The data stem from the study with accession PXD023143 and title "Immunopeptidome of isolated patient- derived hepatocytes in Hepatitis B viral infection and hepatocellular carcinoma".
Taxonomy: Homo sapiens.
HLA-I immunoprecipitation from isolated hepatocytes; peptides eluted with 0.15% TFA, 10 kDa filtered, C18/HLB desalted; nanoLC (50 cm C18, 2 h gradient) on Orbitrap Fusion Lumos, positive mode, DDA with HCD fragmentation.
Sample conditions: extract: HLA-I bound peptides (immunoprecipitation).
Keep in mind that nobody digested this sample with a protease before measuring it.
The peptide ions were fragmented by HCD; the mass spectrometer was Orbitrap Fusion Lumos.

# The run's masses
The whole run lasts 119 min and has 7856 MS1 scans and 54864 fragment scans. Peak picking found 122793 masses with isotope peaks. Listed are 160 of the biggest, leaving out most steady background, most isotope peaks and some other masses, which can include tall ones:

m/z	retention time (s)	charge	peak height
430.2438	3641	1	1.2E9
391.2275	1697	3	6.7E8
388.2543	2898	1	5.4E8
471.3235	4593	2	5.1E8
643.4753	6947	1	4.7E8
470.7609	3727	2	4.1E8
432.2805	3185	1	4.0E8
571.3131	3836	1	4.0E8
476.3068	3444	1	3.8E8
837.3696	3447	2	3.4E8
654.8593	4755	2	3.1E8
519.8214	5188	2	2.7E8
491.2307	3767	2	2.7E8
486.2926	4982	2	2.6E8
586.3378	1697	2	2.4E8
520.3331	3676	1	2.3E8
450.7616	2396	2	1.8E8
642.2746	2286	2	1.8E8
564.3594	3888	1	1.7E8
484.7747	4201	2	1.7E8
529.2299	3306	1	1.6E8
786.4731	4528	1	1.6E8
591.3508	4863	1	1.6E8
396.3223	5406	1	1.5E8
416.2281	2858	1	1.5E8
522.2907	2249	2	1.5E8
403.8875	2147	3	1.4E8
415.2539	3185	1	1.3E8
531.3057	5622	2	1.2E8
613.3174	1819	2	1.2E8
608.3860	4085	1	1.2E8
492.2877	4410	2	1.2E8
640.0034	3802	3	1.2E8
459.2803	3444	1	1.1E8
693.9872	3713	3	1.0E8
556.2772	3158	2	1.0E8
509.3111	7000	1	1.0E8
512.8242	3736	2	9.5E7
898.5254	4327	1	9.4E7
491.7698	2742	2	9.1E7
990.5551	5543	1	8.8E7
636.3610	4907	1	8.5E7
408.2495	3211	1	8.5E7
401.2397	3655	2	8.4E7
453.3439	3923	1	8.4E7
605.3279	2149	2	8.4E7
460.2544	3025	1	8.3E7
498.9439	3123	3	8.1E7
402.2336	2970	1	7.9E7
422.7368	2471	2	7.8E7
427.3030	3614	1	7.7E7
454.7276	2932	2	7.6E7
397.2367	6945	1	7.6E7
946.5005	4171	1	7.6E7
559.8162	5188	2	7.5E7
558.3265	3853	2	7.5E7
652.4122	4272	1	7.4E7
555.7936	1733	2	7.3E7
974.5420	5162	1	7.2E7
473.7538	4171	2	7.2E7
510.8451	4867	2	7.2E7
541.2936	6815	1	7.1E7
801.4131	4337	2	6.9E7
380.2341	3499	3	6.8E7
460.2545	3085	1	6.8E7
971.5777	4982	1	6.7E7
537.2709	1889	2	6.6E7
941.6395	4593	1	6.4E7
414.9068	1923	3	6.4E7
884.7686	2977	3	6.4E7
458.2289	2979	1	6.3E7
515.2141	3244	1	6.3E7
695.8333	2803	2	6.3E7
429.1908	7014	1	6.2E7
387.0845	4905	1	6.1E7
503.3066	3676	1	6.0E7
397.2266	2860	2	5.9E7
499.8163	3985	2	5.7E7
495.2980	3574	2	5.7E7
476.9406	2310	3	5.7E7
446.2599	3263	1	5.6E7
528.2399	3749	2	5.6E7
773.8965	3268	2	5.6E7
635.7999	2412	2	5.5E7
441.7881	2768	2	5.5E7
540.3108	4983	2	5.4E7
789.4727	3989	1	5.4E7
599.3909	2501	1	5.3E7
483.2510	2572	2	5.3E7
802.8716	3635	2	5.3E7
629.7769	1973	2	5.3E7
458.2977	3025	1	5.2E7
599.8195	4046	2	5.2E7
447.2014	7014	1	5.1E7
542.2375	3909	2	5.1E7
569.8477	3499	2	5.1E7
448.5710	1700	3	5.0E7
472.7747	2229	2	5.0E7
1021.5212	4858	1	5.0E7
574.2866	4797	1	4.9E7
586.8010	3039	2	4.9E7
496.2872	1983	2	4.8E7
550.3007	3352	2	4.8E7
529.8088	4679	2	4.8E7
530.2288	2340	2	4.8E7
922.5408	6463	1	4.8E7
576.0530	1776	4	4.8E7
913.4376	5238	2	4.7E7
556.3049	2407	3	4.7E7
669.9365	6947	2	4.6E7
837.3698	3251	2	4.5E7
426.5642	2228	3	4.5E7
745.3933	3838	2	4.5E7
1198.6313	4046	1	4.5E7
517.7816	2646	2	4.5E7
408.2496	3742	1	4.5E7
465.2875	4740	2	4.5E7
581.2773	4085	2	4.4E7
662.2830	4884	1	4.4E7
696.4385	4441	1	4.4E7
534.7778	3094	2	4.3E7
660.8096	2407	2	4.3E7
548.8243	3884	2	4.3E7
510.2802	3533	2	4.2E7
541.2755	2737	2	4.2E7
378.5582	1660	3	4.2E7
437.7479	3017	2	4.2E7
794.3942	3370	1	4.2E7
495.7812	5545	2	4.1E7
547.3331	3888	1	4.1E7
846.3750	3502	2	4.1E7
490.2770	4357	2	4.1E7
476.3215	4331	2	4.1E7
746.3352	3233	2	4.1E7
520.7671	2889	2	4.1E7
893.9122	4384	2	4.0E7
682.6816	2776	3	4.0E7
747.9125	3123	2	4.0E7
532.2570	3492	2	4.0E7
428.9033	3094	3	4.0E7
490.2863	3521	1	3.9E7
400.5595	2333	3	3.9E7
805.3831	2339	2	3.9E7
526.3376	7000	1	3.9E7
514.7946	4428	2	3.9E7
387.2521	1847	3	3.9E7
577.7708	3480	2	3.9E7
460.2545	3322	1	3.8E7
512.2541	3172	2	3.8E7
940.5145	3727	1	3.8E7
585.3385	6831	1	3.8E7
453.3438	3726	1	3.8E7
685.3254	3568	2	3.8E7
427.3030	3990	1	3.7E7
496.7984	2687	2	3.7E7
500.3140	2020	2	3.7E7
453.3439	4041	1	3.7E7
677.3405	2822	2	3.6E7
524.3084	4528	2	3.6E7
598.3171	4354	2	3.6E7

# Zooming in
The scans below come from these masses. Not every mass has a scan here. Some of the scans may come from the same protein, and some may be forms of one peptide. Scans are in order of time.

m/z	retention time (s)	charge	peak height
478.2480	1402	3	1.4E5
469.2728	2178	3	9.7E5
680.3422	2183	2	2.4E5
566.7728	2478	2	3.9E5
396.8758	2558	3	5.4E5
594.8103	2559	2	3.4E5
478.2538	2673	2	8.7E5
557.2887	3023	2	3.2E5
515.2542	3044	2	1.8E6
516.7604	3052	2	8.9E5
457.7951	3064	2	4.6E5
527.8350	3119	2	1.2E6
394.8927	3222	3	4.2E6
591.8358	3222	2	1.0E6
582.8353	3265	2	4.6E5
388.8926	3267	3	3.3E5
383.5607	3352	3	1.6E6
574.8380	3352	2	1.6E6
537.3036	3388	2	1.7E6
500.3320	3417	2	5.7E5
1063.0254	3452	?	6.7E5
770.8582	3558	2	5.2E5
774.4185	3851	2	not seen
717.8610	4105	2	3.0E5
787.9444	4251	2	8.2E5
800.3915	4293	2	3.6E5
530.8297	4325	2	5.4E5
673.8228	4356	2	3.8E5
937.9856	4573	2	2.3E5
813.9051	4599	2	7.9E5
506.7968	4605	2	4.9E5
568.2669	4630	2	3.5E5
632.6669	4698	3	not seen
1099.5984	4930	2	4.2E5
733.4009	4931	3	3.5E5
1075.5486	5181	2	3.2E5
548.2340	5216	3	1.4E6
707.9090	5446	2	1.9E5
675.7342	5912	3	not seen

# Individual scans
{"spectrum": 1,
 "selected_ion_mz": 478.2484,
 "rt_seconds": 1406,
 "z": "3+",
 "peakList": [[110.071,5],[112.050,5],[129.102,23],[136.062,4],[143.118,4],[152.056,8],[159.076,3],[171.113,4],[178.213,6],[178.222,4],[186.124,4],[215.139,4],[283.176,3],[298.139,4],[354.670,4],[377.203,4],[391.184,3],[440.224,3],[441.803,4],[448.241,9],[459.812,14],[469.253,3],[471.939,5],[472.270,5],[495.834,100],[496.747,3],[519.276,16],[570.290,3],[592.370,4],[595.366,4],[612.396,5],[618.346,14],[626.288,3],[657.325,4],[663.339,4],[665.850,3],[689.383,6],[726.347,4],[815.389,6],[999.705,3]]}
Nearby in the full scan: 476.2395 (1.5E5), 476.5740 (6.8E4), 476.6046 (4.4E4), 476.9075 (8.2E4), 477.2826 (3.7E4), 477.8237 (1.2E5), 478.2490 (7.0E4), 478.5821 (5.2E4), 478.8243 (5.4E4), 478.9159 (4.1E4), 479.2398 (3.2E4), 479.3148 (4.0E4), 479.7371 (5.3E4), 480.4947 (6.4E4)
Best candidate: SGKPAESSAVAATEK [0.99]
Source protein: NADH dehydrogenase [ubiquinone] 1 alpha subcomplex subunit 7 (NDUFA7, O95182)
Marked peaks: y3 377.203 | y4 448.241 | y5 519.276 | y6 618.346 | y7 689.383 | y10 2+ 496.747 | b6 570.290 | b7 657.325 | b9 815.389 | y1-H2O 129.102 | b8-H2O 726.347 | internal-GKP 283.176 | internal-PAE 298.139

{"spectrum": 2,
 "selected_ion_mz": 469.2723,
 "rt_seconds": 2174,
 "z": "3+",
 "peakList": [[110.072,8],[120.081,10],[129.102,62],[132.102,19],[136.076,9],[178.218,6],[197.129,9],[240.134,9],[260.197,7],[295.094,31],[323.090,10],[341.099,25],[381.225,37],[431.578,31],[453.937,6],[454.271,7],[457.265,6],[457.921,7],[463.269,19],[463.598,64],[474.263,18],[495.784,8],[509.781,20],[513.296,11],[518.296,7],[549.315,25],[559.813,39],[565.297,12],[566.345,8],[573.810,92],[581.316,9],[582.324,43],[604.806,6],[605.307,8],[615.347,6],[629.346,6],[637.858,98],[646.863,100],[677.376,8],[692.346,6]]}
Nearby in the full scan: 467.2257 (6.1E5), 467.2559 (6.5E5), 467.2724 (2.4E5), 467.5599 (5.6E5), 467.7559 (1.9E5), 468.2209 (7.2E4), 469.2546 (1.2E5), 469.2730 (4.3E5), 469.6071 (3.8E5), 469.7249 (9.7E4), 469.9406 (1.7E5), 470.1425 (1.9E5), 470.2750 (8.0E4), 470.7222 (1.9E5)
Best candidate: [Gln->pyro-Glu]-QLRPAQNRAQKL [0.99]
Source protein: Pyruvate carboxylase, mitochondrial (PC, P11498)
Marked peaks: y1 132.102 | y2 260.197 | y9 2+ 513.296 | b3 381.225 | b5 549.315 | b6 677.376 | b8 2+ 474.263 | b9 2+ 509.781 | b10 2+ 573.810 | b11 2+ 637.858 | b10-NH3 2+ 565.297 | b11-NH3 2+ 629.346 | a2 197.129 | precursor-H2O 3+ 463.269 | precursor-NH3 3+ 463.598

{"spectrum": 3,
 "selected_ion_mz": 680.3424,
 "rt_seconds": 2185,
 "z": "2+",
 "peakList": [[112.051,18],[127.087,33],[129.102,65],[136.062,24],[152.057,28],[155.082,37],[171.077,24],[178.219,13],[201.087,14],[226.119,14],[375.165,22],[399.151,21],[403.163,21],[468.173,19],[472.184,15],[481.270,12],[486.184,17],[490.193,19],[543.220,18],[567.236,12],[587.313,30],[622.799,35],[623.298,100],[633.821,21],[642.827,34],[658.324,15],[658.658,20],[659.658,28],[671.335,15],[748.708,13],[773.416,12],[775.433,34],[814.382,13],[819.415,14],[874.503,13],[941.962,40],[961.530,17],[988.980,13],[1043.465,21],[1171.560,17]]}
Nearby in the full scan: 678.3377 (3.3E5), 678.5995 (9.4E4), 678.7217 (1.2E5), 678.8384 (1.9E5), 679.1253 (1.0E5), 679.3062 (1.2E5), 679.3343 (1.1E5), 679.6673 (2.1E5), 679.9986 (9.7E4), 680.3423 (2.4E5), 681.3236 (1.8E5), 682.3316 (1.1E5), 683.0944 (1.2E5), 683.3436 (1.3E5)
Best candidate: [Gln->pyro-Glu]-QSAESVSKGGEKLG [0.90]
Source protein: Mitochondrial import inner membrane translocase subunit TIM44 (TIMM44, O43615)
Marked peaks: y8 775.433 | y9 874.503 | y10 961.530 | y10 2+ 481.270 | b4 399.151 | b5 486.184 | b11 1043.465 | b12 1171.560 | b13 2+ 642.827 | b5-H2O 468.173 | b6-H2O 567.236 | b13-H2O 2+ 633.821 | a2 171.077 | precursor-H2O 2+ 671.335

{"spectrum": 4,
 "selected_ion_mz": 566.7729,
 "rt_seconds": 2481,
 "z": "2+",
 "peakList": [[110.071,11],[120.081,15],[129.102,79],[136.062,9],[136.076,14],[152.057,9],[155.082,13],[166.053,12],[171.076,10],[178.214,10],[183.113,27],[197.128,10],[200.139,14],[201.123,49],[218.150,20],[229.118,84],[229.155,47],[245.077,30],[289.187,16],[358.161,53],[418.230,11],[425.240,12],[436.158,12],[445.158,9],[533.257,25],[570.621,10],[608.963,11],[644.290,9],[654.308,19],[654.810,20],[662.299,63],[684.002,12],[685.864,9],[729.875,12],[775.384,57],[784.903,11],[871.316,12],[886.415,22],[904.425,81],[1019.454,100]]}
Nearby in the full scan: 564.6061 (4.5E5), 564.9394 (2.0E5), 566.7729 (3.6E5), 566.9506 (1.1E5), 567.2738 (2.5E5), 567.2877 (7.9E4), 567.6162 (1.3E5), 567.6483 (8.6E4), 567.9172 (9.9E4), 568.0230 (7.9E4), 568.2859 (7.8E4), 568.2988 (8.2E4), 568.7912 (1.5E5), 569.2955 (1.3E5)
Best candidate: LDELEDEAKA [0.99]
Source protein: Cytochrome c oxidase assembly factor 3 homolog, mitochondrial (COA3, Q9Y2R0)
Marked peaks: y2 218.150 | y3 289.187 | y4 418.230 | y5 533.257 | y6 662.299 | y7 775.384 | y8 904.425 | y9 1019.454 | b2 229.118 | b3 358.161 | y2-H2O 200.139 | y6-H2O 644.290 | y8-H2O 886.415 | a2 201.123 | internal-DE 245.077 | internal-EDEA 445.158

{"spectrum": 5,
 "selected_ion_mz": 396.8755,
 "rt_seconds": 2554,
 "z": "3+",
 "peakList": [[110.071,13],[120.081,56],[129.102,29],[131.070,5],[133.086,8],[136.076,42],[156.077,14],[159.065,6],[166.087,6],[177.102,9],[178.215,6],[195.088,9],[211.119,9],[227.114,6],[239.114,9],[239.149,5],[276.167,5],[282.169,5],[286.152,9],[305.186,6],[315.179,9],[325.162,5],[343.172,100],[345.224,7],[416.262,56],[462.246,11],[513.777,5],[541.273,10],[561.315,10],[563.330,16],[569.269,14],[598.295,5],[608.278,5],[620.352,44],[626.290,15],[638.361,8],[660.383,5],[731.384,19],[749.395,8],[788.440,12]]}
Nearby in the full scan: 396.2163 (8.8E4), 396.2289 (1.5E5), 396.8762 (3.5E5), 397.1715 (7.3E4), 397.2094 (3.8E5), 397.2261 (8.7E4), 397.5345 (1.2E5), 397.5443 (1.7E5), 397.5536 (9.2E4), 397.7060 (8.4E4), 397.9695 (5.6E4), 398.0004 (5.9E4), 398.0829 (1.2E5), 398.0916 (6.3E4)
Best candidate: REGPEGFARAV [0.99]
Source protein: Pyruvate carboxylase, mitochondrial (PC, P11498)
Marked peaks: y3 345.224 | y4 416.262 | y5 563.330 | y5 2+ 282.169 | y6 620.352 | y7 749.395 | b2 286.152 | b3 343.172 | b5 569.269 | b6 626.290 | y7-H2O 731.384 | b3-H2O 325.162 | b6-H2O 608.278 | a3 315.179 | a5 541.273 | a6 598.295 | imm(F) 120.081

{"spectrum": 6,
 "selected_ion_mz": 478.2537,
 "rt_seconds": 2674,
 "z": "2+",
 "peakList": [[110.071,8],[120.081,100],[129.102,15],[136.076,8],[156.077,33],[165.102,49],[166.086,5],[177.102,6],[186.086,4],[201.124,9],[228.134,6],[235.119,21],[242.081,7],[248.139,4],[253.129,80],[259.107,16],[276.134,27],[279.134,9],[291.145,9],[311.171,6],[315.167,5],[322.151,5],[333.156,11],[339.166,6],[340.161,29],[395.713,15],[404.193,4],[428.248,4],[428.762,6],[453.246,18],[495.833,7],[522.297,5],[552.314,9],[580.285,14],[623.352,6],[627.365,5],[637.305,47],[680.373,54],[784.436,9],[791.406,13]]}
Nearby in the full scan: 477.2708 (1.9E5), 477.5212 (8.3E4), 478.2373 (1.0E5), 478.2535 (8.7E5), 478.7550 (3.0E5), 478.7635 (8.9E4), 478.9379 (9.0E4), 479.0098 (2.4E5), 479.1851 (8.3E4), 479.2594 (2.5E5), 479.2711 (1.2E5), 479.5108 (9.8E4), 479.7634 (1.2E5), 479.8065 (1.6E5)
Best candidate: FQGAVISPH [0.99]
Source protein: Pyruvate carboxylase, mitochondrial (PC, P11498)
Marked peaks: y1 156.077 | y2 253.129 | y3 340.161 | y4 453.246 | y5 552.314 | y6 623.352 | y7 680.373 | b2 276.134 | b3 333.156 | b4 404.193 | y2-H2O 235.119 | y3-H2O 322.151 | y8-NH3 791.406 | y8-H2O 2+ 395.713 | b2-NH3 259.107 | a2 248.139 | internal-QG 186.086 | internal-IS 201.124 | internal-GAV 228.134 | imm(H) 110.071 | imm(F) 120.081

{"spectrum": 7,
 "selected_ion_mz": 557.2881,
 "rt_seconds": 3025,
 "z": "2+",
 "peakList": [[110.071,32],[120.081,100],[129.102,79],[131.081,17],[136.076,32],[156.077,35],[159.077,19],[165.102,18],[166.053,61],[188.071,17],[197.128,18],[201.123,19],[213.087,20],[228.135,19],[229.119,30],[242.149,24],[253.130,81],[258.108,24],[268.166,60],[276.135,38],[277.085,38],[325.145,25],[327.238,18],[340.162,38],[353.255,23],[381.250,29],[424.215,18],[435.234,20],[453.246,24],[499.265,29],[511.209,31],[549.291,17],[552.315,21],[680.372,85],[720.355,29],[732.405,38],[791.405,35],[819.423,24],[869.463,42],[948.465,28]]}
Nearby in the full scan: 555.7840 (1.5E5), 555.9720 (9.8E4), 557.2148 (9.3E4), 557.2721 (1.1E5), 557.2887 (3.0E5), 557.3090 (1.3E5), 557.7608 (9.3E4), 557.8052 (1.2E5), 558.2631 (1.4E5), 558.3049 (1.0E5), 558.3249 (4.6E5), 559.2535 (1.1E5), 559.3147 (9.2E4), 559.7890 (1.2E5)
Compared with scan 6, the neutral mass is about 158.07 Da heavier. The peaks in common include that scan's y1, y2, y3, y4, y5 and y7.
Best candidate: SAFQGAVISPH [0.99]
Source protein: Pyruvate carboxylase, mitochondrial (PC, P11498)
Marked peaks: y1 156.077 | y2 253.130 | y3 340.162 | y4 453.246 | y5 552.315 | y7 680.372 | b2 159.077 | y4-H2O 435.234 | y8-NH3 791.405 | a2 131.081 | internal-GAV 228.135 | imm(H) 110.071 | imm(F) 120.081

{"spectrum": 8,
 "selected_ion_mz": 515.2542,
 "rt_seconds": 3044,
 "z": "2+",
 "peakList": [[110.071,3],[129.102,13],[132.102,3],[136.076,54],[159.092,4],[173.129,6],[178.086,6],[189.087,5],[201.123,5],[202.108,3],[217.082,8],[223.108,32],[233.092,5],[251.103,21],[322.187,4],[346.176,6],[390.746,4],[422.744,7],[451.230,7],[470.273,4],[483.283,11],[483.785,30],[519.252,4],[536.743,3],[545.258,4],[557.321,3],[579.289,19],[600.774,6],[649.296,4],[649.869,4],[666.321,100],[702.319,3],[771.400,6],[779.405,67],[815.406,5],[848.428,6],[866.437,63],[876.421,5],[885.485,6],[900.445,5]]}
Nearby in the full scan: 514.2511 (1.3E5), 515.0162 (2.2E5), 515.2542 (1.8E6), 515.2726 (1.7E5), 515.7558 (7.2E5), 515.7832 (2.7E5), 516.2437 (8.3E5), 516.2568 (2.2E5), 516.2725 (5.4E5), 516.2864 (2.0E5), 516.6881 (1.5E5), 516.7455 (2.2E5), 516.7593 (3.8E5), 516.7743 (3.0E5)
Best candidate: YSISQERF [0.99]
Source protein: Cytochrome c oxidase assembly factor 3 homolog, mitochondrial (COA3, Q9Y2R0)
Marked peaks: y2 322.187 | y3 451.230 | y5 666.321 | y6 779.405 | y7 866.437 | b2 251.103 | y5-NH3 649.296 | y7-H2O 848.428 | b2-H2O 233.092 | b3-H2O 346.176 | a2 223.108 | internal-SI-CO 173.129 | internal-SI 201.123 | imm(Y) 136.076

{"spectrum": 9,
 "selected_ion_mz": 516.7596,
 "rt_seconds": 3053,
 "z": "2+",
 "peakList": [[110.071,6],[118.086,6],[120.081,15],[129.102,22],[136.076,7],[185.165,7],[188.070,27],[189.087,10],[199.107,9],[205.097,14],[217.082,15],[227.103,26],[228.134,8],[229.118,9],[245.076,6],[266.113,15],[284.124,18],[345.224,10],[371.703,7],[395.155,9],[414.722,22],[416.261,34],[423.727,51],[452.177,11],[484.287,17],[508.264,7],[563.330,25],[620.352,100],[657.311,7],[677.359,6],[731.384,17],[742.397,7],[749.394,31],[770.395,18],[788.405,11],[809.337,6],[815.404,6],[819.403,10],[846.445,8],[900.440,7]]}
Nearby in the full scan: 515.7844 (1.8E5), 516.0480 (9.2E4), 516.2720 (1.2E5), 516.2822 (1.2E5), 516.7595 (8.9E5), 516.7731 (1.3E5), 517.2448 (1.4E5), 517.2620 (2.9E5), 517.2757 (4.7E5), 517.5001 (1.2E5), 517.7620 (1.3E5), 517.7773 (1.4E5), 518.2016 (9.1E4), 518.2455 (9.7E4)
Relative to scan 5, this peptide measures about 156.10 Da lighter. The peaks in common include scan 5's y3, y4, y5, y6 and y7.
Best candidate: EGPEGFARAV [0.99]
Source protein: Pyruvate carboxylase, mitochondrial (PC, P11498)
Marked peaks: y1 118.086 | y3 345.224 | y4 416.261 | y5 563.330 | y6 620.352 | y7 749.394 | y8 846.445 | y8 2+ 423.727 | b3 284.124 | y7-H2O 731.384 | y8-H2O 2+ 414.722 | b3-H2O 266.113 | b4-H2O 395.155 | b5-H2O 452.177 | internal-PE-CO 199.107 | internal-GF 205.097 | internal-PE 227.103 | imm(F) 120.081

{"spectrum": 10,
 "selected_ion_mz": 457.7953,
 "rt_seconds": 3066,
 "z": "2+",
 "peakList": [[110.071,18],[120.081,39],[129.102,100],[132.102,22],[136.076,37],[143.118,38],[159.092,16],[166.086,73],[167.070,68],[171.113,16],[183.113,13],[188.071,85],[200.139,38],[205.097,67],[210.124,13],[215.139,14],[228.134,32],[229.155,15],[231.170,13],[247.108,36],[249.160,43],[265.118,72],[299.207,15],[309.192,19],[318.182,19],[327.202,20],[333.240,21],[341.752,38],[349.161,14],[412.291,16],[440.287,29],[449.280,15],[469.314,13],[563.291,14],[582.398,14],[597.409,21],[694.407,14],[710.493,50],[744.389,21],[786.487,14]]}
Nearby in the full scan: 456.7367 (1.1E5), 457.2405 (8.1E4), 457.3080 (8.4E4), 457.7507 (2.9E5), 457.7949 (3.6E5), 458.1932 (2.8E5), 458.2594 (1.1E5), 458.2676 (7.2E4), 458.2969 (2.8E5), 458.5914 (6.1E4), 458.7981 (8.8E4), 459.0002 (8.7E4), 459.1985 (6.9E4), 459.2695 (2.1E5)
Best candidate: KAVKAVLW [0.95]; KVKLQIW [0.05]
Source protein: Protein numb homolog (NUMB, P49757)
Marked peaks, assuming the first: y1 205.097 | y2 318.182 | y7 786.487 | b2 200.139 | b3 299.207 | b6 597.409 | b7 710.493 | b2-NH3 183.113 | precursor-NH3 2+ 449.280 | internal-KAVL 412.291 | imm(W) 159.092

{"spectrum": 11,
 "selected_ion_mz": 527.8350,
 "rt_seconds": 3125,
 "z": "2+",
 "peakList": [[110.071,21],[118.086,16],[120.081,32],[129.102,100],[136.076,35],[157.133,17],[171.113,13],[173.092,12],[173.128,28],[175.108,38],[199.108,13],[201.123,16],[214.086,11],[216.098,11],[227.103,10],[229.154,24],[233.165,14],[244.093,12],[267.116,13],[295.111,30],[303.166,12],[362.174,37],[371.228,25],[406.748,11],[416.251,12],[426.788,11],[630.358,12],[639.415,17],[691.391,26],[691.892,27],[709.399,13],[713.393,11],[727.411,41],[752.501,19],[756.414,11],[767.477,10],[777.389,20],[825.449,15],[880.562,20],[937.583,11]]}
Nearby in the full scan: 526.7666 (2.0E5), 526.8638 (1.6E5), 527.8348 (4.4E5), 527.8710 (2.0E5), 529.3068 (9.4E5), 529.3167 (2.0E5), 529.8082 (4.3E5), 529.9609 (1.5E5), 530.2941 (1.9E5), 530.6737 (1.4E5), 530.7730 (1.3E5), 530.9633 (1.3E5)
Best candidate: [Acetyl]-AKKVAVIGAGV [0.85]
Source protein: Dimethylaniline monooxygenase [N-oxide-forming] 4 (FMO4, P31512) (or a close relative)
Marked peaks: y1 118.086 | y2 175.108 | y4 303.166 | y5 416.251 | b6 639.415 | b7 752.501 | b9 880.562 | b10 937.583

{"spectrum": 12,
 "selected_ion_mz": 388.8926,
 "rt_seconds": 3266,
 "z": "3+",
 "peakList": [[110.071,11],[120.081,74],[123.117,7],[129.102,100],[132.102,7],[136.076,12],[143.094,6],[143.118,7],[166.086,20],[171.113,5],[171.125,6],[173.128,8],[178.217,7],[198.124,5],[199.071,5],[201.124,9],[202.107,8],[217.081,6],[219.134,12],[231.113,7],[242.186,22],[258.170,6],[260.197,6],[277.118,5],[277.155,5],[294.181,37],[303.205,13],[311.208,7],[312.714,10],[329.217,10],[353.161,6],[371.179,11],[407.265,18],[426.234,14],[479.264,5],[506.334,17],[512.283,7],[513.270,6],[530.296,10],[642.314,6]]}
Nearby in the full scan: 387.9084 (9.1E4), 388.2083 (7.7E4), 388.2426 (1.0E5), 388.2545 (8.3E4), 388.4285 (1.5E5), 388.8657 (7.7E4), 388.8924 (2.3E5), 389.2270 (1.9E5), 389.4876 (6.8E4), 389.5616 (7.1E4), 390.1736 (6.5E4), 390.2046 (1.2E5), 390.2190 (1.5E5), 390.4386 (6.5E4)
Best candidate: KSINSEVLKF [0.99]
Source protein: Probable helicase senataxin (SETX, Q7Z333)
Marked peaks: y1 166.086 | y2 294.181 | y3 407.265 | y4 506.334 | b3 329.217 | b5 530.296 | y2-NH3 277.155 | b2-H2O 198.124 | b3-H2O 311.208 | b4-NH3 426.234 | b5-H2O 512.283 | b5-NH3 513.270 | b6-NH3 642.314 | internal-SI-CO 173.128 | internal-SE-H2O 199.071 | internal-SI 201.124 | internal-SE 217.081 | internal-LK 242.186 | imm(F) 120.081

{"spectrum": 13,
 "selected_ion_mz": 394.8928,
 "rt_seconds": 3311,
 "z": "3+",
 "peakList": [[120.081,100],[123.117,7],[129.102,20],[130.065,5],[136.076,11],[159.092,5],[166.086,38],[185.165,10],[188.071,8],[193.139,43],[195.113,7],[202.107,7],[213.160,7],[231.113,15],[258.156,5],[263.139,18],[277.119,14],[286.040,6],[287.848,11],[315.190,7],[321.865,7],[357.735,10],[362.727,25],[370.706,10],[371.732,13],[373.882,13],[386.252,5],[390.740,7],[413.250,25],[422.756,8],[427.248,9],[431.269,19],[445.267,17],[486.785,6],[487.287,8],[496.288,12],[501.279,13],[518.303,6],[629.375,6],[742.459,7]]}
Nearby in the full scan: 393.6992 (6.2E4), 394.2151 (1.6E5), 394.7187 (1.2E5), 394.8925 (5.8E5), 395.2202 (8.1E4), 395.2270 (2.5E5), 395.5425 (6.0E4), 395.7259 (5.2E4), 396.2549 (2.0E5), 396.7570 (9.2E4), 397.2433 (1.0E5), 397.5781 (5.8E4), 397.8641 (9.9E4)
Best candidate: RTKDKLFQF [0.99]
Source protein: Transcriptional and immune response regulator (TCIM, Q9NR00)
Marked peaks: y1 166.086 | b2 258.156 | b3 386.252 | b4 501.279 | b5 629.375 | b5 2+ 315.190 | b6 742.459 | b6 2+ 371.732 | b7 2+ 445.267 | y2-NH3 277.119 | b6-H2O 2+ 362.727 | imm(F) 120.081

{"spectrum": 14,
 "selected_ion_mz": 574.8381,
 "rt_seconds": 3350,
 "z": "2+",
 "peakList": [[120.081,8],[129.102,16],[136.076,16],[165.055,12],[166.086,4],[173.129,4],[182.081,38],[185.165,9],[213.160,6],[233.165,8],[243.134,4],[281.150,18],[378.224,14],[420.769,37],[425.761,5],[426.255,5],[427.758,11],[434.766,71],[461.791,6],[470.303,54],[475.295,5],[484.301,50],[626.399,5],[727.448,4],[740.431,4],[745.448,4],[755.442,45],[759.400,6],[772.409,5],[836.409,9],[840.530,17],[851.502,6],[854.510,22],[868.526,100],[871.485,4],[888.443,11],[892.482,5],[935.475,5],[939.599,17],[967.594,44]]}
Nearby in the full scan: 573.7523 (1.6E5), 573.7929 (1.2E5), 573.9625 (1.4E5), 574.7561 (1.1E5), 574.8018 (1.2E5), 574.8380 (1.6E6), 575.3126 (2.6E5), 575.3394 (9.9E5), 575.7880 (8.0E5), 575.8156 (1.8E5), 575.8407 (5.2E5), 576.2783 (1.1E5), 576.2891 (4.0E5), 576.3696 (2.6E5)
Best candidate: KVRELELVY [0.99]
Source protein: Major vault protein (MVP, Q14764)
Marked peaks: y1 182.081 | y2 281.150 | b5 626.399 | b6 755.442 | b6 2+ 378.224 | b7 868.526 | b7 2+ 434.766 | b8 967.594 | b8 2+ 484.301 | b7-NH3 851.502 | b7-H2O 2+ 425.761 | b7-NH3 2+ 426.255 | b8-H2O 2+ 475.295 | a6 727.448 | a7 840.530 | a8 939.599 | internal-LV-CO 185.165 | internal-LV 213.160 | internal-EL 243.134 | imm(Y) 136.076

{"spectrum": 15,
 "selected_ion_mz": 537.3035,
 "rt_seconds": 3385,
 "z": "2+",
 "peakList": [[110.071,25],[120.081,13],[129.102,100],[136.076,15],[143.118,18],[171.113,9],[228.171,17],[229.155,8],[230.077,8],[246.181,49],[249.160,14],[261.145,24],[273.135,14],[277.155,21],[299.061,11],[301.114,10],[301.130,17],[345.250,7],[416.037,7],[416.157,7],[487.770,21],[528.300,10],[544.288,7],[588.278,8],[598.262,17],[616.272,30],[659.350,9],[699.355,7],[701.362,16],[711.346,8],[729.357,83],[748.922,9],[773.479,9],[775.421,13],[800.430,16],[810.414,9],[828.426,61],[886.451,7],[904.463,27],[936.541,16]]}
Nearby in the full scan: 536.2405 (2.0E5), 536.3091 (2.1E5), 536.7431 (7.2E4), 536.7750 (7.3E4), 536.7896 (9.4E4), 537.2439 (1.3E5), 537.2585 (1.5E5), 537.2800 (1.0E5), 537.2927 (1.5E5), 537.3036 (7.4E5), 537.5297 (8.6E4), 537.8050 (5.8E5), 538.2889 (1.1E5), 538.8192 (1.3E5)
Best candidate: HYDSLLVKV [0.99]
Source protein: Pyruvate carboxylase, mitochondrial (PC, P11498)
Marked peaks: y2 246.181 | y3 345.250 | y7 773.479 | y8 936.541 | b2 301.130 | b3 416.157 | b5 616.272 | b6 729.357 | b7 828.426 | y2-H2O 228.171 | y2-NH3 229.155 | b5-H2O 598.262 | b6-H2O 711.346 | b7-H2O 810.414 | a2 273.135 | a5 588.278 | a6 701.362 | a7 800.430 | precursor-H2O 2+ 528.300 | imm(H) 110.071 | imm(Y) 136.076

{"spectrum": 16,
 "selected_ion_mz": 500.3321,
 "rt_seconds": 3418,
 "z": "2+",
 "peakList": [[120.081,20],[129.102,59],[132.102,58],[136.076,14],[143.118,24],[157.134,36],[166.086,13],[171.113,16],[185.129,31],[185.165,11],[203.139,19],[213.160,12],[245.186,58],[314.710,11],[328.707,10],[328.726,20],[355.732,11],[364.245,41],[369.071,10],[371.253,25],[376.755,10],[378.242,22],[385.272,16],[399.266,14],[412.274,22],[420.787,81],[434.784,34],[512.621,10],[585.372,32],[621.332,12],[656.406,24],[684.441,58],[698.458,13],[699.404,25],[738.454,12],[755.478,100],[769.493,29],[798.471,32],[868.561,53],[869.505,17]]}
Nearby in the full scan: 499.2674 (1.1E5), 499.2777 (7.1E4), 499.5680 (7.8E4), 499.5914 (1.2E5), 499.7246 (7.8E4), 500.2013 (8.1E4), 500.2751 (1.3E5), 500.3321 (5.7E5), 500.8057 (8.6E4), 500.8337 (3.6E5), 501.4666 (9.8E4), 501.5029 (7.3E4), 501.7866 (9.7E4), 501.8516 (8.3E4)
Best candidate: KSKQLVALL [0.80]; LTRTLLGII [0.20]
Source protein: Epsin-2 (EPN2, O95208), if the peptide is right
Marked peaks, assuming the first: y1 132.102 | y2 245.186 | b5 585.372 | b6 684.441 | b7 755.478 | b7 2+ 378.242 | b8 868.561 | b8 2+ 434.784 | b7-NH3 738.454

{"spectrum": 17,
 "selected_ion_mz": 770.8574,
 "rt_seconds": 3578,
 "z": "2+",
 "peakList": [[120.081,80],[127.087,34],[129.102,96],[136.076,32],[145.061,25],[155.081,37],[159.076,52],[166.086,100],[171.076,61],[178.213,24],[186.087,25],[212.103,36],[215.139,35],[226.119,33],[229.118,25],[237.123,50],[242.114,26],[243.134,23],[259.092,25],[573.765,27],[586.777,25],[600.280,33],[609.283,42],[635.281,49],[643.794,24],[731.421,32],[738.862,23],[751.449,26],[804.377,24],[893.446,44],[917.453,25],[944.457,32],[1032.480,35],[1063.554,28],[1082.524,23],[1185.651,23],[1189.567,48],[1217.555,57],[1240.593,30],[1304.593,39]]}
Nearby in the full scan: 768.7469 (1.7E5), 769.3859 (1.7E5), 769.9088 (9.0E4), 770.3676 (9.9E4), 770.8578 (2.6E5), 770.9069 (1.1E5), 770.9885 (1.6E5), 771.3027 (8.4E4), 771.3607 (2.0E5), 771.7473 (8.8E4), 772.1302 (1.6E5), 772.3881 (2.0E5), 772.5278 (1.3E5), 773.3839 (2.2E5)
Best candidate: SGEGM[Oxidation]GIRLDNASAF [0.99]
Source protein: Pyruvate carboxylase, mitochondrial (PC, P11498)
Marked peaks: y1 166.086 | y2 237.123 | y8 893.446 | y10 1063.554 | b2 145.061 | b9 917.453 | b10 1032.480 | b11 2+ 573.765 | b12 1217.555 | b12 2+ 609.283 | b13 1304.593 | b11-CH4SO 1082.524 | b12-H2O 2+ 600.280 | b13-CH4SO 1240.593 | b13-H2O 2+ 643.794 | a12 1189.567 | precursor-CH4SO 2+ 738.862 | internal-AS 159.076 | internal-NA 186.087 | internal-LD 229.118 | imm(F) 120.081

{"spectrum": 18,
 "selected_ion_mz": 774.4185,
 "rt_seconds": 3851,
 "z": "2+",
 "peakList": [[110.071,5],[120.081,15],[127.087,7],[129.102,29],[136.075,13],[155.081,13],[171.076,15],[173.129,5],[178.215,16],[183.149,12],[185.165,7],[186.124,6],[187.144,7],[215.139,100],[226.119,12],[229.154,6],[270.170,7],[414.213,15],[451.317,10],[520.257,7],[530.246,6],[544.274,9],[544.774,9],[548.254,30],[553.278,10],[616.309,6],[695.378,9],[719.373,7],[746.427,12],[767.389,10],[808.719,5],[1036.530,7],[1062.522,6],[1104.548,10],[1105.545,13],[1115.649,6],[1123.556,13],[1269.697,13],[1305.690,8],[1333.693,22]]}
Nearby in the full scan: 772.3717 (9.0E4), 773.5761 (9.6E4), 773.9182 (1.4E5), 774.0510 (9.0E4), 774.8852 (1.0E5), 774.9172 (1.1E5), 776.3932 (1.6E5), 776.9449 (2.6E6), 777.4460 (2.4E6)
Best candidate: LGHVM[Oxidation]VNGPTTPIPV [0.60]
Source protein: Pyruvate carboxylase, mitochondrial (PC, P11498), if the peptide is right
Marked peaks: y2 215.139 | b7 767.389 | b11 1123.556 | b13 1333.693 | b11-H2O 1105.545 | b11-H2O 2+ 553.278 | b13-CH4SO 1269.697 | a13 1305.690 | imm(H) 110.071

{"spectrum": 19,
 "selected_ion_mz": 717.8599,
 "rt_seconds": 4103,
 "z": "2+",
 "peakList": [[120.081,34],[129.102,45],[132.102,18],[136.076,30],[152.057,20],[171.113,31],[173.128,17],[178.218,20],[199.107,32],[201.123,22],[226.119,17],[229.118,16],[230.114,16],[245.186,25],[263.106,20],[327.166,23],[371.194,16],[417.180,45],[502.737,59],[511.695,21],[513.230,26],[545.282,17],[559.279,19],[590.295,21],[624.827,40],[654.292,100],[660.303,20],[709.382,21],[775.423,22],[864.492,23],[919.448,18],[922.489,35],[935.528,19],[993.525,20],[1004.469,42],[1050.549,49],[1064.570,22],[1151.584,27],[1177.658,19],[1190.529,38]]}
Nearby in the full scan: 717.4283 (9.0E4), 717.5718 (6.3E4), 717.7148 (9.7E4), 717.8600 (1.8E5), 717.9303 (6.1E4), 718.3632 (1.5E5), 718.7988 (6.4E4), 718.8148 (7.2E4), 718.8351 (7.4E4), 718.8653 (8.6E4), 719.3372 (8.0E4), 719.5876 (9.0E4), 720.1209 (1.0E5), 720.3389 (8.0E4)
Best candidate: ADPTGAFGKETDLL [0.99]
Source protein: Peroxiredoxin-5, mitochondrial (PRDX5, P30044)
Marked peaks: y1 132.102 | y2 245.186 | y5 590.295 | y7 775.423 | y8 922.489 | y9 993.525 | y10 1050.549 | y11 1151.584 | y12 2+ 624.827 | b6 513.230 | b7 660.303 | b12 1190.529 | internal-TGA 230.114 | internal-PTGA 327.166 | imm(F) 120.081

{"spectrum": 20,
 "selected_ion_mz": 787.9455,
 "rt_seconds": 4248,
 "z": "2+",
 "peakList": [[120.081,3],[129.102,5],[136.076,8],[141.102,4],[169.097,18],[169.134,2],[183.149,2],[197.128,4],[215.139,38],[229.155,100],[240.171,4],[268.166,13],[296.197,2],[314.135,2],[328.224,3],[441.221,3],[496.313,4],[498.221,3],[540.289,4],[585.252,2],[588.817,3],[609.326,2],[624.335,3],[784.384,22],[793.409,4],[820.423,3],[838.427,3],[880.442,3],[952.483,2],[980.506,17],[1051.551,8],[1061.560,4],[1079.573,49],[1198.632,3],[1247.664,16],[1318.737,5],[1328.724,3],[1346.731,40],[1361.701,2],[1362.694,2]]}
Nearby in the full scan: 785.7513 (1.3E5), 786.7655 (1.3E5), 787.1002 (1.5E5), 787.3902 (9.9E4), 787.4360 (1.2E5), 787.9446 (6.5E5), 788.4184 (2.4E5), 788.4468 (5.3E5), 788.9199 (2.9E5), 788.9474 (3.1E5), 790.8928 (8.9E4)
Best candidate: KASPSPTDPVVPAVPI [0.90]
Source protein: Pyruvate carboxylase, mitochondrial (PC, P11498)
Marked peaks: y2 229.155 | y3 328.224 | y5 496.313 | b8 784.384 | b9 2+ 441.221 | b10 980.506 | b11 1079.573 | b11 2+ 540.289 | b12 2+ 588.817 | b13 1247.664 | b13 2+ 624.335 | b14 1346.731 | b11-H2O 1061.560 | b14-H2O 1328.724 | a14 1318.737 | internal-PA-CO 141.102 | internal-PA 169.097 | internal-PV-CO 169.134 | internal-PV 197.128 | internal-VPA 268.166 | internal-PVV 296.197 | internal-PTD 314.135 | internal-PSPTD 498.221 | internal-PTDPVV 609.326

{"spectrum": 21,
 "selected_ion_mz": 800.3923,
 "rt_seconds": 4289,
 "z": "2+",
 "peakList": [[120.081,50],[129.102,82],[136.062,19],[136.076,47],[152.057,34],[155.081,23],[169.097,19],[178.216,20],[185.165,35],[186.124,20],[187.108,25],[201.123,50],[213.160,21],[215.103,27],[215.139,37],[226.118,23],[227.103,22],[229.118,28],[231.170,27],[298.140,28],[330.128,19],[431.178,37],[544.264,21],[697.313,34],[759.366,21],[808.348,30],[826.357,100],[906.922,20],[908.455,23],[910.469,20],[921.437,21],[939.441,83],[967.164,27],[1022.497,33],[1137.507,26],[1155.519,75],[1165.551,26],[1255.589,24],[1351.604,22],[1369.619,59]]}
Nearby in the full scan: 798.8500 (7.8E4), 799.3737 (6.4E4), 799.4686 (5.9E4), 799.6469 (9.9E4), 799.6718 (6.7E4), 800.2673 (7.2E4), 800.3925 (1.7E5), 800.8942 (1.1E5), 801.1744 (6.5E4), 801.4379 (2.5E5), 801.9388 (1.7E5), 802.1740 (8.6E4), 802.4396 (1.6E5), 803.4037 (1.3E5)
Best candidate: EHTVTEEITDVDLV [0.90]
Source protein: Pyruvate carboxylase, mitochondrial (PC, P11498)
Marked peaks: y2 231.170 | b6 697.313 | b7 826.357 | b8 939.441 | b10 1155.519 | b12 1369.619 | y2-H2O 213.160 | b7-H2O 808.348 | b8-H2O 921.437 | b10-H2O 1137.507 | b12-H2O 1351.604 | internal-DVD 330.128 | internal-TDVD 431.178

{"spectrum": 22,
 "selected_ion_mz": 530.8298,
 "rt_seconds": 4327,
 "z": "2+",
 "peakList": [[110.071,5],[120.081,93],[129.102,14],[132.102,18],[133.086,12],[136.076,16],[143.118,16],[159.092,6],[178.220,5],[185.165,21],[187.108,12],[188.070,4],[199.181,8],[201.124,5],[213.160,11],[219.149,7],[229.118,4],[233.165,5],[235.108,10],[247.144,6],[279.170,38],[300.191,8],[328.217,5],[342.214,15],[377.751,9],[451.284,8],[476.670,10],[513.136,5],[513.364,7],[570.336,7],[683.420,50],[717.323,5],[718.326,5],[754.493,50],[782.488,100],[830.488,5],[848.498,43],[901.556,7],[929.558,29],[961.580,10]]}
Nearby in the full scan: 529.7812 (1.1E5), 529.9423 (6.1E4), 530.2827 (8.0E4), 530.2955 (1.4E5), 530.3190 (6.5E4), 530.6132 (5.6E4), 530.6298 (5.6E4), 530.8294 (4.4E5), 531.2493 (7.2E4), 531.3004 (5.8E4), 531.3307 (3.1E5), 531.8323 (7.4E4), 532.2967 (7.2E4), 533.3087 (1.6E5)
Best candidate: VLSRVQVFL [0.99]
Source protein: Piezo-type mechanosensitive ion channel component 1 (PIEZO1, Q92508)
Marked peaks: y1 132.102 | y2 279.170 | y7 848.498 | y8 961.580 | b2 213.160 | b3 300.191 | b6 683.420 | b6 2+ 342.214 | b7 782.488 | b8 929.558 | y7-H2O 830.488 | a2 185.165 | a7 754.493 | a8 901.556 | internal-LS 201.124 | internal-VF-CO 219.149 | internal-VF 247.144 | imm(F) 120.081

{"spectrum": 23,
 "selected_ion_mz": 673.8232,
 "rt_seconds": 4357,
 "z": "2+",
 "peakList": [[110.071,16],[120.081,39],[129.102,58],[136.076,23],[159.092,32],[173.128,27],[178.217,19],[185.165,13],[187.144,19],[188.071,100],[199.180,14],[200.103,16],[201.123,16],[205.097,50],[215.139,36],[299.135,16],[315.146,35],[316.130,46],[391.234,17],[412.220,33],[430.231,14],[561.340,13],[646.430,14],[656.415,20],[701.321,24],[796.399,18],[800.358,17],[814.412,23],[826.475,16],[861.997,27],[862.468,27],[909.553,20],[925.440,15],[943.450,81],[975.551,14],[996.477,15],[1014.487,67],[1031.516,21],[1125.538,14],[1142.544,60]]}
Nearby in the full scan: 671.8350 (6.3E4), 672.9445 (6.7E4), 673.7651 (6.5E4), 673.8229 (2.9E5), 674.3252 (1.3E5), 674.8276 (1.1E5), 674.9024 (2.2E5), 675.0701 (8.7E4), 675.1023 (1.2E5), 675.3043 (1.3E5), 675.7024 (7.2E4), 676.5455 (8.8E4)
Best candidate: LTFDHSLEAQW [0.99]
Source protein: Procathepsin L (CTSL, P07711)
Marked peaks: y1 205.097 | b2 215.139 | b6 701.321 | b7 814.412 | b8 943.450 | b9 1014.487 | b10 1142.544 | y2-H2O 315.146 | y2-NH3 316.130 | b7-H2O 796.399 | b8-H2O 925.440 | b9-H2O 996.477 | a2 187.144 | internal-SL-CO 173.128 | internal-AQ 200.103 | internal-SL 201.123 | imm(H) 110.071 | imm(F) 120.081 | imm(W) 159.092

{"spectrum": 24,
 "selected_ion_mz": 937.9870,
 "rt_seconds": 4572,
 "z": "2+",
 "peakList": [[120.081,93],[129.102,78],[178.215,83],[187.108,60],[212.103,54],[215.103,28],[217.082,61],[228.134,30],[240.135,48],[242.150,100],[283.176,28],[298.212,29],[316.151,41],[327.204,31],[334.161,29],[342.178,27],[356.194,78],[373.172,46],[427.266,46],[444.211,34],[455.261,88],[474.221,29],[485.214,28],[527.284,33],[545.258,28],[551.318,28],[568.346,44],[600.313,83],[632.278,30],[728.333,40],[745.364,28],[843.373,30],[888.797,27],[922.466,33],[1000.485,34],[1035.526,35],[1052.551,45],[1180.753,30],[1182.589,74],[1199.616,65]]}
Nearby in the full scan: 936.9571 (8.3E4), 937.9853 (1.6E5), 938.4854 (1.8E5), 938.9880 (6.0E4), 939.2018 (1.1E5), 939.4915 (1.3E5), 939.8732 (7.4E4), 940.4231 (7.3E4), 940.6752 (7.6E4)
Best candidate: LQNVLNNQQFLAGTVDT [0.90]
Source protein: Pyruvate carboxylase, mitochondrial (PC, P11498)
Marked peaks: y3 334.161 | b2 242.150 | b3 356.194 | b4 455.261 | b5 568.346 | b9 1052.551 | b10 1199.616 | y2-H2O 217.082 | y3-H2O 316.151 | y5-H2O 474.221 | y6-H2O 545.258 | b5-NH3 551.318 | b9-NH3 1035.526 | b10-NH3 1182.589 | a4 427.266 | internal-VD-CO 187.108 | internal-VD 215.103 | internal-LN 228.134 | internal-NVL 327.204 | internal-QNV 342.178 | internal-GTVD 373.172 | internal-NNQQ 485.214 | imm(F) 120.081

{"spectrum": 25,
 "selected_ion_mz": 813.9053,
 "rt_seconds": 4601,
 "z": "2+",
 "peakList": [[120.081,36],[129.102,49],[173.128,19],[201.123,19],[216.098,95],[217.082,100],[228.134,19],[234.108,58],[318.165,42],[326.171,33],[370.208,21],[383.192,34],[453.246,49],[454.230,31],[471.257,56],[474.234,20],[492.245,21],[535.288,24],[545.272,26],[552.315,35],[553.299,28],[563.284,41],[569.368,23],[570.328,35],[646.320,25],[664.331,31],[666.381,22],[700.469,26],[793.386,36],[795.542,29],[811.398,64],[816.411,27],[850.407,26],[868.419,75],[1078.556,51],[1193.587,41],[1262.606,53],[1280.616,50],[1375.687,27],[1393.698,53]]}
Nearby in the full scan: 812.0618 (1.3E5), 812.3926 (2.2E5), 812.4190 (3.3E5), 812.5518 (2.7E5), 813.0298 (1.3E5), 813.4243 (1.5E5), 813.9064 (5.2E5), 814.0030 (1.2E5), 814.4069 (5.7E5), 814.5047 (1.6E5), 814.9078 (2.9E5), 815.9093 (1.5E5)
Best candidate: KDFTATFGPLDSLNT [0.99]
Source protein: Pyruvate carboxylase, mitochondrial (PC, P11498)
Marked peaks: y2 234.108 | y8 816.411 | b4 492.245 | b5 563.284 | b6 664.331 | b7 811.398 | b8 868.419 | b10 1078.556 | b11 1193.587 | b12 1280.616 | b13 1393.698 | y2-H2O 216.098 | y2-NH3 217.082 | b4-H2O 474.234 | b5-H2O 545.272 | b6-H2O 646.320 | b7-H2O 793.386 | b8-H2O 850.407 | b12-H2O 1262.606 | b13-H2O 1375.687 | a5 535.288 | internal-SL-CO 173.128 | internal-SL 201.123 | internal-LN 228.134 | internal-PLD 326.171 | internal-GPLD 383.192 | imm(F) 120.081

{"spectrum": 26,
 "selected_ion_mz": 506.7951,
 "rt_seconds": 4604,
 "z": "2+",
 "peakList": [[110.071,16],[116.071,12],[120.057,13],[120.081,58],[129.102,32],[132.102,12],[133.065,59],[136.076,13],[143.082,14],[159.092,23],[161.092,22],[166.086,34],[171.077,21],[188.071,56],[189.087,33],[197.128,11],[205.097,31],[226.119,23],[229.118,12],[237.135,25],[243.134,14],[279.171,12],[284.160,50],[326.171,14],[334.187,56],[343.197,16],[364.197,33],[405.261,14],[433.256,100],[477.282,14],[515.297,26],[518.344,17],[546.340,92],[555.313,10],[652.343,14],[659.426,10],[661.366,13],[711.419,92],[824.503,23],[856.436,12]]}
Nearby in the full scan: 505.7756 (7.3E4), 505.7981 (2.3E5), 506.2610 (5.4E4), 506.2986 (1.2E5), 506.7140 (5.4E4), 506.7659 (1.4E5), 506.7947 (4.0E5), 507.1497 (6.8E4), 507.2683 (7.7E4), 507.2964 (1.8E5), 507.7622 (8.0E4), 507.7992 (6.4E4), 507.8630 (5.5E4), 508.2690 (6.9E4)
Best candidate: STIPVHVLF [0.99]
Source protein: GPI-specific phospholipase A2-like PGAP3 (PGAP3, Q96FM1)
Marked peaks: y1 166.086 | y2 279.171 | y4 515.297 | y6 711.419 | y7 824.503 | b2 189.087 | b2-H2O 171.077 | b3-H2O 284.160 | a2 161.092 | internal-PVH 334.187 | internal-PVHV 433.256 | internal-PVHVL 546.340 | imm(H) 110.071 | imm(F) 120.081

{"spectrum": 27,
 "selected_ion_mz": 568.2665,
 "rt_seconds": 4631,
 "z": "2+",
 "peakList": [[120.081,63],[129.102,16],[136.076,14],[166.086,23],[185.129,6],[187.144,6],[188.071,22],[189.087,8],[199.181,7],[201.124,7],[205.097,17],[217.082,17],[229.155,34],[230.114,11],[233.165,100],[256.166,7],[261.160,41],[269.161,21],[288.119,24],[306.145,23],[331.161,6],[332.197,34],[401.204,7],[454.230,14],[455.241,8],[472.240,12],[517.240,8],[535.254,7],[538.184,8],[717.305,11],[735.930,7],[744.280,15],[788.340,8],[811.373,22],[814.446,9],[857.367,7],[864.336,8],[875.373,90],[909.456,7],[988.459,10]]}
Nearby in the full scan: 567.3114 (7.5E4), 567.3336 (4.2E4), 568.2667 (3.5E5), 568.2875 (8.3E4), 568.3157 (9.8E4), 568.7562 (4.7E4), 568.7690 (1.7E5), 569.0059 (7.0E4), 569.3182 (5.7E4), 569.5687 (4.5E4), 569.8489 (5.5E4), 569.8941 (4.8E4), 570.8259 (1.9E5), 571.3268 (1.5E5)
Best candidate: FLSAM[Oxidation]DWHL [0.99]
Source protein: Protein CNPPD1 (CNPPD1, Q9BV87)
Marked peaks: y2 269.161 | y3 455.241 | y5 717.305 | y6 788.340 | y7 875.373 | y8 988.459 | b2 261.160 | y7-CH4SO 811.373 | y7-H2O 857.367 | a2 233.165 | internal-LS 201.124 | imm(F) 120.081

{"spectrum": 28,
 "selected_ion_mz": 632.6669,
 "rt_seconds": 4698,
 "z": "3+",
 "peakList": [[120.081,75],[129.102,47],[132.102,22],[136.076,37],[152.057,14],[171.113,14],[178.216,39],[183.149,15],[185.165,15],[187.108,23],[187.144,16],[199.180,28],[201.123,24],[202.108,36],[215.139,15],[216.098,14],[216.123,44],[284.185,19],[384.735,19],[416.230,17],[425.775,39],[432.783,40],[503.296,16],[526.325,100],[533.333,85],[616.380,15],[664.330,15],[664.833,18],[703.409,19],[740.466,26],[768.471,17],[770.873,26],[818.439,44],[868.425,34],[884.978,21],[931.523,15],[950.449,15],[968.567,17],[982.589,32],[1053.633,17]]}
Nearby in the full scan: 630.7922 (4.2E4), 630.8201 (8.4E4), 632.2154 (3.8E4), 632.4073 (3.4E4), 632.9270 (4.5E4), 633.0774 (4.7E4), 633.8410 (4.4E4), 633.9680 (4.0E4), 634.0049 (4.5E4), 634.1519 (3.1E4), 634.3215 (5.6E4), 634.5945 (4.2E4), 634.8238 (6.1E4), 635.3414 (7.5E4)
Compared with scan 25, the neutral mass is about 269.18 Da heavier. Recurring here: that scan's b6 and b8. Shifted by that mass: that scan's y2 to 503.296 (y4 here).
Best candidate: KDFTATFGPLDSLNTRL [0.99]
Source protein: Pyruvate carboxylase, mitochondrial (PC, P11498)
Marked peaks: y1 132.102 | y4 503.296 | y5 616.380 | y6 703.409 | y7 818.439 | y8 931.523 | b6 664.330 | b8 868.425 | imm(F) 120.081

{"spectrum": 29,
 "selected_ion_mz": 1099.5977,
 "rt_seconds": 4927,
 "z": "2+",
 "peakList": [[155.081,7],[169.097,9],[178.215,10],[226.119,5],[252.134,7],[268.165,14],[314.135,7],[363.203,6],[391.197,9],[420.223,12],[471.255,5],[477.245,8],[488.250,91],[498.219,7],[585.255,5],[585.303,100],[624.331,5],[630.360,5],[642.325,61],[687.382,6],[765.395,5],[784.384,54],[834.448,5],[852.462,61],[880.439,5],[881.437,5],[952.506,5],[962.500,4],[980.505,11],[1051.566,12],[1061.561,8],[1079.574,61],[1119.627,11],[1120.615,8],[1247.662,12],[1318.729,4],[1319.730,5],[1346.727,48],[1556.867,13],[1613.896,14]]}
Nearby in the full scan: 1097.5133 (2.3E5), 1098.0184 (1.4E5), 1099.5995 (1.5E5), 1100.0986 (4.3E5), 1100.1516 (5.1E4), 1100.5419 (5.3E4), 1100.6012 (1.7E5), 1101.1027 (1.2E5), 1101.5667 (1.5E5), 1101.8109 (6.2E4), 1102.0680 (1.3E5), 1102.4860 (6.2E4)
Compared with scan 20, this peptide measures about 623.30 Da heavier. Shared peaks include scan 20's b8, b10, b11, b13, b13 2+ and b14. Moved by the same mass: that scan's y2 to 852.462 (y9 here), y5 to 1119.627 (y12 here).
Best candidate: KASPSPTDPVVPAVPIGPPPAGF [0.99]
Source protein: Pyruvate carboxylase, mitochondrial (PC, P11498)
Marked peaks: y4 391.197 | y5 488.250 | y6 585.303 | y7 642.325 | y9 852.462 | y12 1119.627 | b5 471.255 | b8 784.384 | b9 881.437 | b10 980.505 | b11 1079.574 | b13 1247.662 | b13 2+ 624.331 | b14 1346.727 | b16 1556.867 | b17 1613.896 | b10-H2O 962.500 | b11-H2O 1061.561 | a10 952.506 | a14 1318.729 | internal-GP 155.081 | internal-PA 169.097 | internal-PAG 226.119 | internal-GPP 252.134 | internal-VPA 268.165 | internal-PTD 314.135 | internal-PPPA 363.203 | internal-PPPAG 420.223 | internal-PSPTD 498.219 | a14 iso1 1319.730

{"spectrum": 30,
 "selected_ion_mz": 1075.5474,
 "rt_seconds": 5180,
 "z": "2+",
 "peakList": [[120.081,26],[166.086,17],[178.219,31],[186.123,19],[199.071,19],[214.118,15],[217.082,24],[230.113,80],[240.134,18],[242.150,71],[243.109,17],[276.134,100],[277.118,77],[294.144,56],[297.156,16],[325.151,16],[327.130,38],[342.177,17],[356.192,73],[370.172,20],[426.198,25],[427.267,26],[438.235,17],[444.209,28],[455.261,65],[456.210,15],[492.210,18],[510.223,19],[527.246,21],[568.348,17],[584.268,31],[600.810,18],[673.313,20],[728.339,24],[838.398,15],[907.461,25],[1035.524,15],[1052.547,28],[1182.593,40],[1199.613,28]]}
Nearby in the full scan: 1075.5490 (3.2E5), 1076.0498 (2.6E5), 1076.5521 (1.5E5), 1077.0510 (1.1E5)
Against scan 24, the neutral mass is about 275.12 Da heavier. The peaks in common include that scan's b2, b3, b4, b5, b9 and b10.
Best candidate: LQNVLNNQQFLAGTVDTQF [0.99]
Source protein: Pyruvate carboxylase, mitochondrial (PC, P11498)
Marked peaks: y1 166.086 | y2 294.144 | y4 510.223 | y8 838.398 | b2 242.150 | b3 356.192 | b4 455.261 | b5 568.348 | b9 1052.547 | b10 1199.613 | y2-H2O 276.134 | y2-NH3 277.118 | y4-H2O 492.210 | b4-NH3 438.235 | b8-NH3 907.461 | b9-NH3 1035.524 | b10-NH3 1182.593 | a4 427.267 | internal-NV-CO 186.123 | internal-DT-H2O 199.071 | internal-NV 214.118 | internal-DT 217.082 | internal-TQ 230.113 | internal-QN 243.109 | internal-QNV 342.177 | internal-VDTQ 444.209 | imm(F) 120.081

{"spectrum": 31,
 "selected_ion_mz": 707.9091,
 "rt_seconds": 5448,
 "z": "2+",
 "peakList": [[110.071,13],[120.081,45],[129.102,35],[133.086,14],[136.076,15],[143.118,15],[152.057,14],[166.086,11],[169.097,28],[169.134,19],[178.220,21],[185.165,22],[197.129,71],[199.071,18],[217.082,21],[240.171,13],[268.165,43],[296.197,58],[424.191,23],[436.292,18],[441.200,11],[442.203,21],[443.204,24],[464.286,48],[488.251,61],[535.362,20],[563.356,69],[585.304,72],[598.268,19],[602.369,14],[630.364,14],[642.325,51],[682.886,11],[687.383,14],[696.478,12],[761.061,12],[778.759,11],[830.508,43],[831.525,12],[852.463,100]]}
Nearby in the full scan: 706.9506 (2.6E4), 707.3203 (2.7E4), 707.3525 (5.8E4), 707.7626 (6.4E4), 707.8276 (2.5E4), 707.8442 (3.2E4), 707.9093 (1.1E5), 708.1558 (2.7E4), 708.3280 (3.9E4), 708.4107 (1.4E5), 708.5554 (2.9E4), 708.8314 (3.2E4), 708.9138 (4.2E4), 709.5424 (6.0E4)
Against scan 29, this peptide measures about 783.38 Da lighter. The peaks in common include scan 29's y5, y6, y7 and y9. Moved by the same mass: scan 29's b10 to 197.129 (b2 here), b11 to 296.197 (b3 here), b13 to 464.286 (b5 here), b14 to 563.356 (b6 here), b17 to 830.508 (b9 here).
Best candidate: PVVPAVPIGPPPAGF [0.99]
Source protein: Pyruvate carboxylase, mitochondrial (PC, P11498)
Marked peaks: y1 166.086 | y5 488.251 | y6 585.304 | y7 642.325 | y9 852.463 | b2 197.129 | b3 296.197 | b5 464.286 | b6 563.356 | b9 830.508 | a2 169.134 | a5 436.292 | a6 535.362 | internal-PA 169.097 | internal-VPA 268.165 | imm(F) 120.081

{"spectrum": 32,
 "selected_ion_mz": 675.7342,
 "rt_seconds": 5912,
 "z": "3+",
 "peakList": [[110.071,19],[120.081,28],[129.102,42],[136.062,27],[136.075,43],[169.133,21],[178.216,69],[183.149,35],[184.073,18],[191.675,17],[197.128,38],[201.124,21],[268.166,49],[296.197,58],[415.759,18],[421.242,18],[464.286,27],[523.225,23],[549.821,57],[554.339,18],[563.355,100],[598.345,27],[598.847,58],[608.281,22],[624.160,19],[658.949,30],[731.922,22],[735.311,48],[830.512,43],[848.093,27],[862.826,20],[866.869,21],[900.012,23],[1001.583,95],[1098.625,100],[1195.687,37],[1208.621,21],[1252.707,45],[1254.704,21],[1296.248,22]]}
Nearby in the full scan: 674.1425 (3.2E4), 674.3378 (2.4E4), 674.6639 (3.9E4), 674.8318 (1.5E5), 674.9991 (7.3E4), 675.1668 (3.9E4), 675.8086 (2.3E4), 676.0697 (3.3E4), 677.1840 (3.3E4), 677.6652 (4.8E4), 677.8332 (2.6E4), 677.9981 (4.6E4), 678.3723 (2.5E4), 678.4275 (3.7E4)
Against scan 31, the neutral mass is about 610.38 Da heavier. The peaks in common include that scan's b2, b3, b5, b6 and b9. Shifted by that mass: that scan's y5 to 1098.625 (y10 here), y6 to 1195.687 (y11 here), y7 to 1252.707 (y12 here).
Best candidate: PVVPAVPIGPPPAGFRDILL [0.90]
Source protein: Pyruvate carboxylase, mitochondrial (PC, P11498)
Marked peaks: y9 1001.583 | y10 1098.625 | y10 2+ 549.821 | y11 1195.687 | y11 2+ 598.345 | y12 1252.707 | y14 2+ 731.922 | b2 197.128 | b3 296.197 | b5 464.286 | b6 563.355 | b9 830.512 | a2 169.133 | internal-VPA 268.166 | imm(F) 120.081

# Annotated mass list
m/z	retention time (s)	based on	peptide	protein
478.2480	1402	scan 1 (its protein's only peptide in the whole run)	SGKPAESSAVAATEK	NDUFA7 (rests on one peptide)
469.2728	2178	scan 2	[Gln->pyro-Glu]-QLRPAQNRAQKL	PC
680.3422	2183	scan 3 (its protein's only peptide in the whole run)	[Gln->pyro-Glu]-QSAESVSKGGEKLG	TIMM44 (rests on one peptide)
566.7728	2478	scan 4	LDELEDEAKA	COA3
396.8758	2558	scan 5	REGPEGFARAV	PC
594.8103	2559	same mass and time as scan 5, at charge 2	REGPEGFARAV	PC
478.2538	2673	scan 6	FQGAVISPH	PC
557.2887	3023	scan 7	SAFQGAVISPH	PC
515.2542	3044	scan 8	YSISQERF	COA3
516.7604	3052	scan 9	EGPEGFARAV	PC
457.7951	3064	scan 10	KAVKAVLW	NUMB
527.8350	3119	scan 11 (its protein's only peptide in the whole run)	[Acetyl]-AKKVAVIGAGV	FMO4 (or a close relative) (rests on one peptide)
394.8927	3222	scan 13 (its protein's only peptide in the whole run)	RTKDKLFQF	TCIM (rests on one peptide)
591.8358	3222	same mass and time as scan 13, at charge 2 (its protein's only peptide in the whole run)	RTKDKLFQF	TCIM (rests on one peptide)
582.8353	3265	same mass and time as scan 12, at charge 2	KSINSEVLKF	SETX
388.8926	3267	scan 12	KSINSEVLKF	SETX
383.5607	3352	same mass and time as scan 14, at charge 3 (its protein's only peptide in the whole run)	KVRELELVY	MVP (rests on one peptide)
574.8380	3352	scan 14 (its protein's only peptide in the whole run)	KVRELELVY	MVP (rests on one peptide)
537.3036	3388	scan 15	HYDSLLVKV	PC
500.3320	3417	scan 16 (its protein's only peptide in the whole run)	KSKQLVALL (uncertain)	EPN2, if the peptide is right (rests on one peptide)
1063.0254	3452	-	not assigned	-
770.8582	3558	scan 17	SGEGM[Oxidation]GIRLDNASAF	PC
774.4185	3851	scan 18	LGHVM[Oxidation]VNGPTTPIPV (uncertain)	PC, if the peptide is right
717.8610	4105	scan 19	ADPTGAFGKETDLL	PRDX5
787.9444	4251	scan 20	KASPSPTDPVVPAVPI	PC
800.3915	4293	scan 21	EHTVTEEITDVDLV	PC
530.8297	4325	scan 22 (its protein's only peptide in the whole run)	VLSRVQVFL	PIEZO1 (rests on one peptide)
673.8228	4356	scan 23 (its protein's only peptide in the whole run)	LTFDHSLEAQW	CTSL (rests on one peptide)
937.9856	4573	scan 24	LQNVLNNQQFLAGTVDT	PC
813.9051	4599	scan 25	KDFTATFGPLDSLNT	PC
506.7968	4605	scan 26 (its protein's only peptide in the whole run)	STIPVHVLF	PGAP3 (rests on one peptide)
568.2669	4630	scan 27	FLSAM[Oxidation]DWHL	CNPPD1
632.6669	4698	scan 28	KDFTATFGPLDSLNTRL	PC
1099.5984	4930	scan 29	KASPSPTDPVVPAVPIGPPPAGF	PC
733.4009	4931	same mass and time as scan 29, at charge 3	KASPSPTDPVVPAVPIGPPPAGF	PC
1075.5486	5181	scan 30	LQNVLNNQQFLAGTVDTQF	PC
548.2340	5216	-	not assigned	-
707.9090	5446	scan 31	PVVPAVPIGPPPAGF	PC
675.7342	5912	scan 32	PVVPAVPIGPPPAGFRDILL	PC

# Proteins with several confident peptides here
- Scans 2, 5, 6, 7, 9, 15, 17, 20, 21, 24, 25, 28, 29, 30, 31 and 32: 16 peptides of Pyruvate carboxylase, mitochondrial (PC, P11498). These scans cover residues 332-345, 399-429, 462-480, 489-500, 519-557 and 1021-1037 of its 1178 residues. Scan 18 may belong here too.
- Scans 4 and 8: 2 peptides of Cytochrome c oxidase assembly factor 3 homolog, mitochondrial (COA3, Q9Y2R0). These scans cover residues 77-94 of its 106 residues.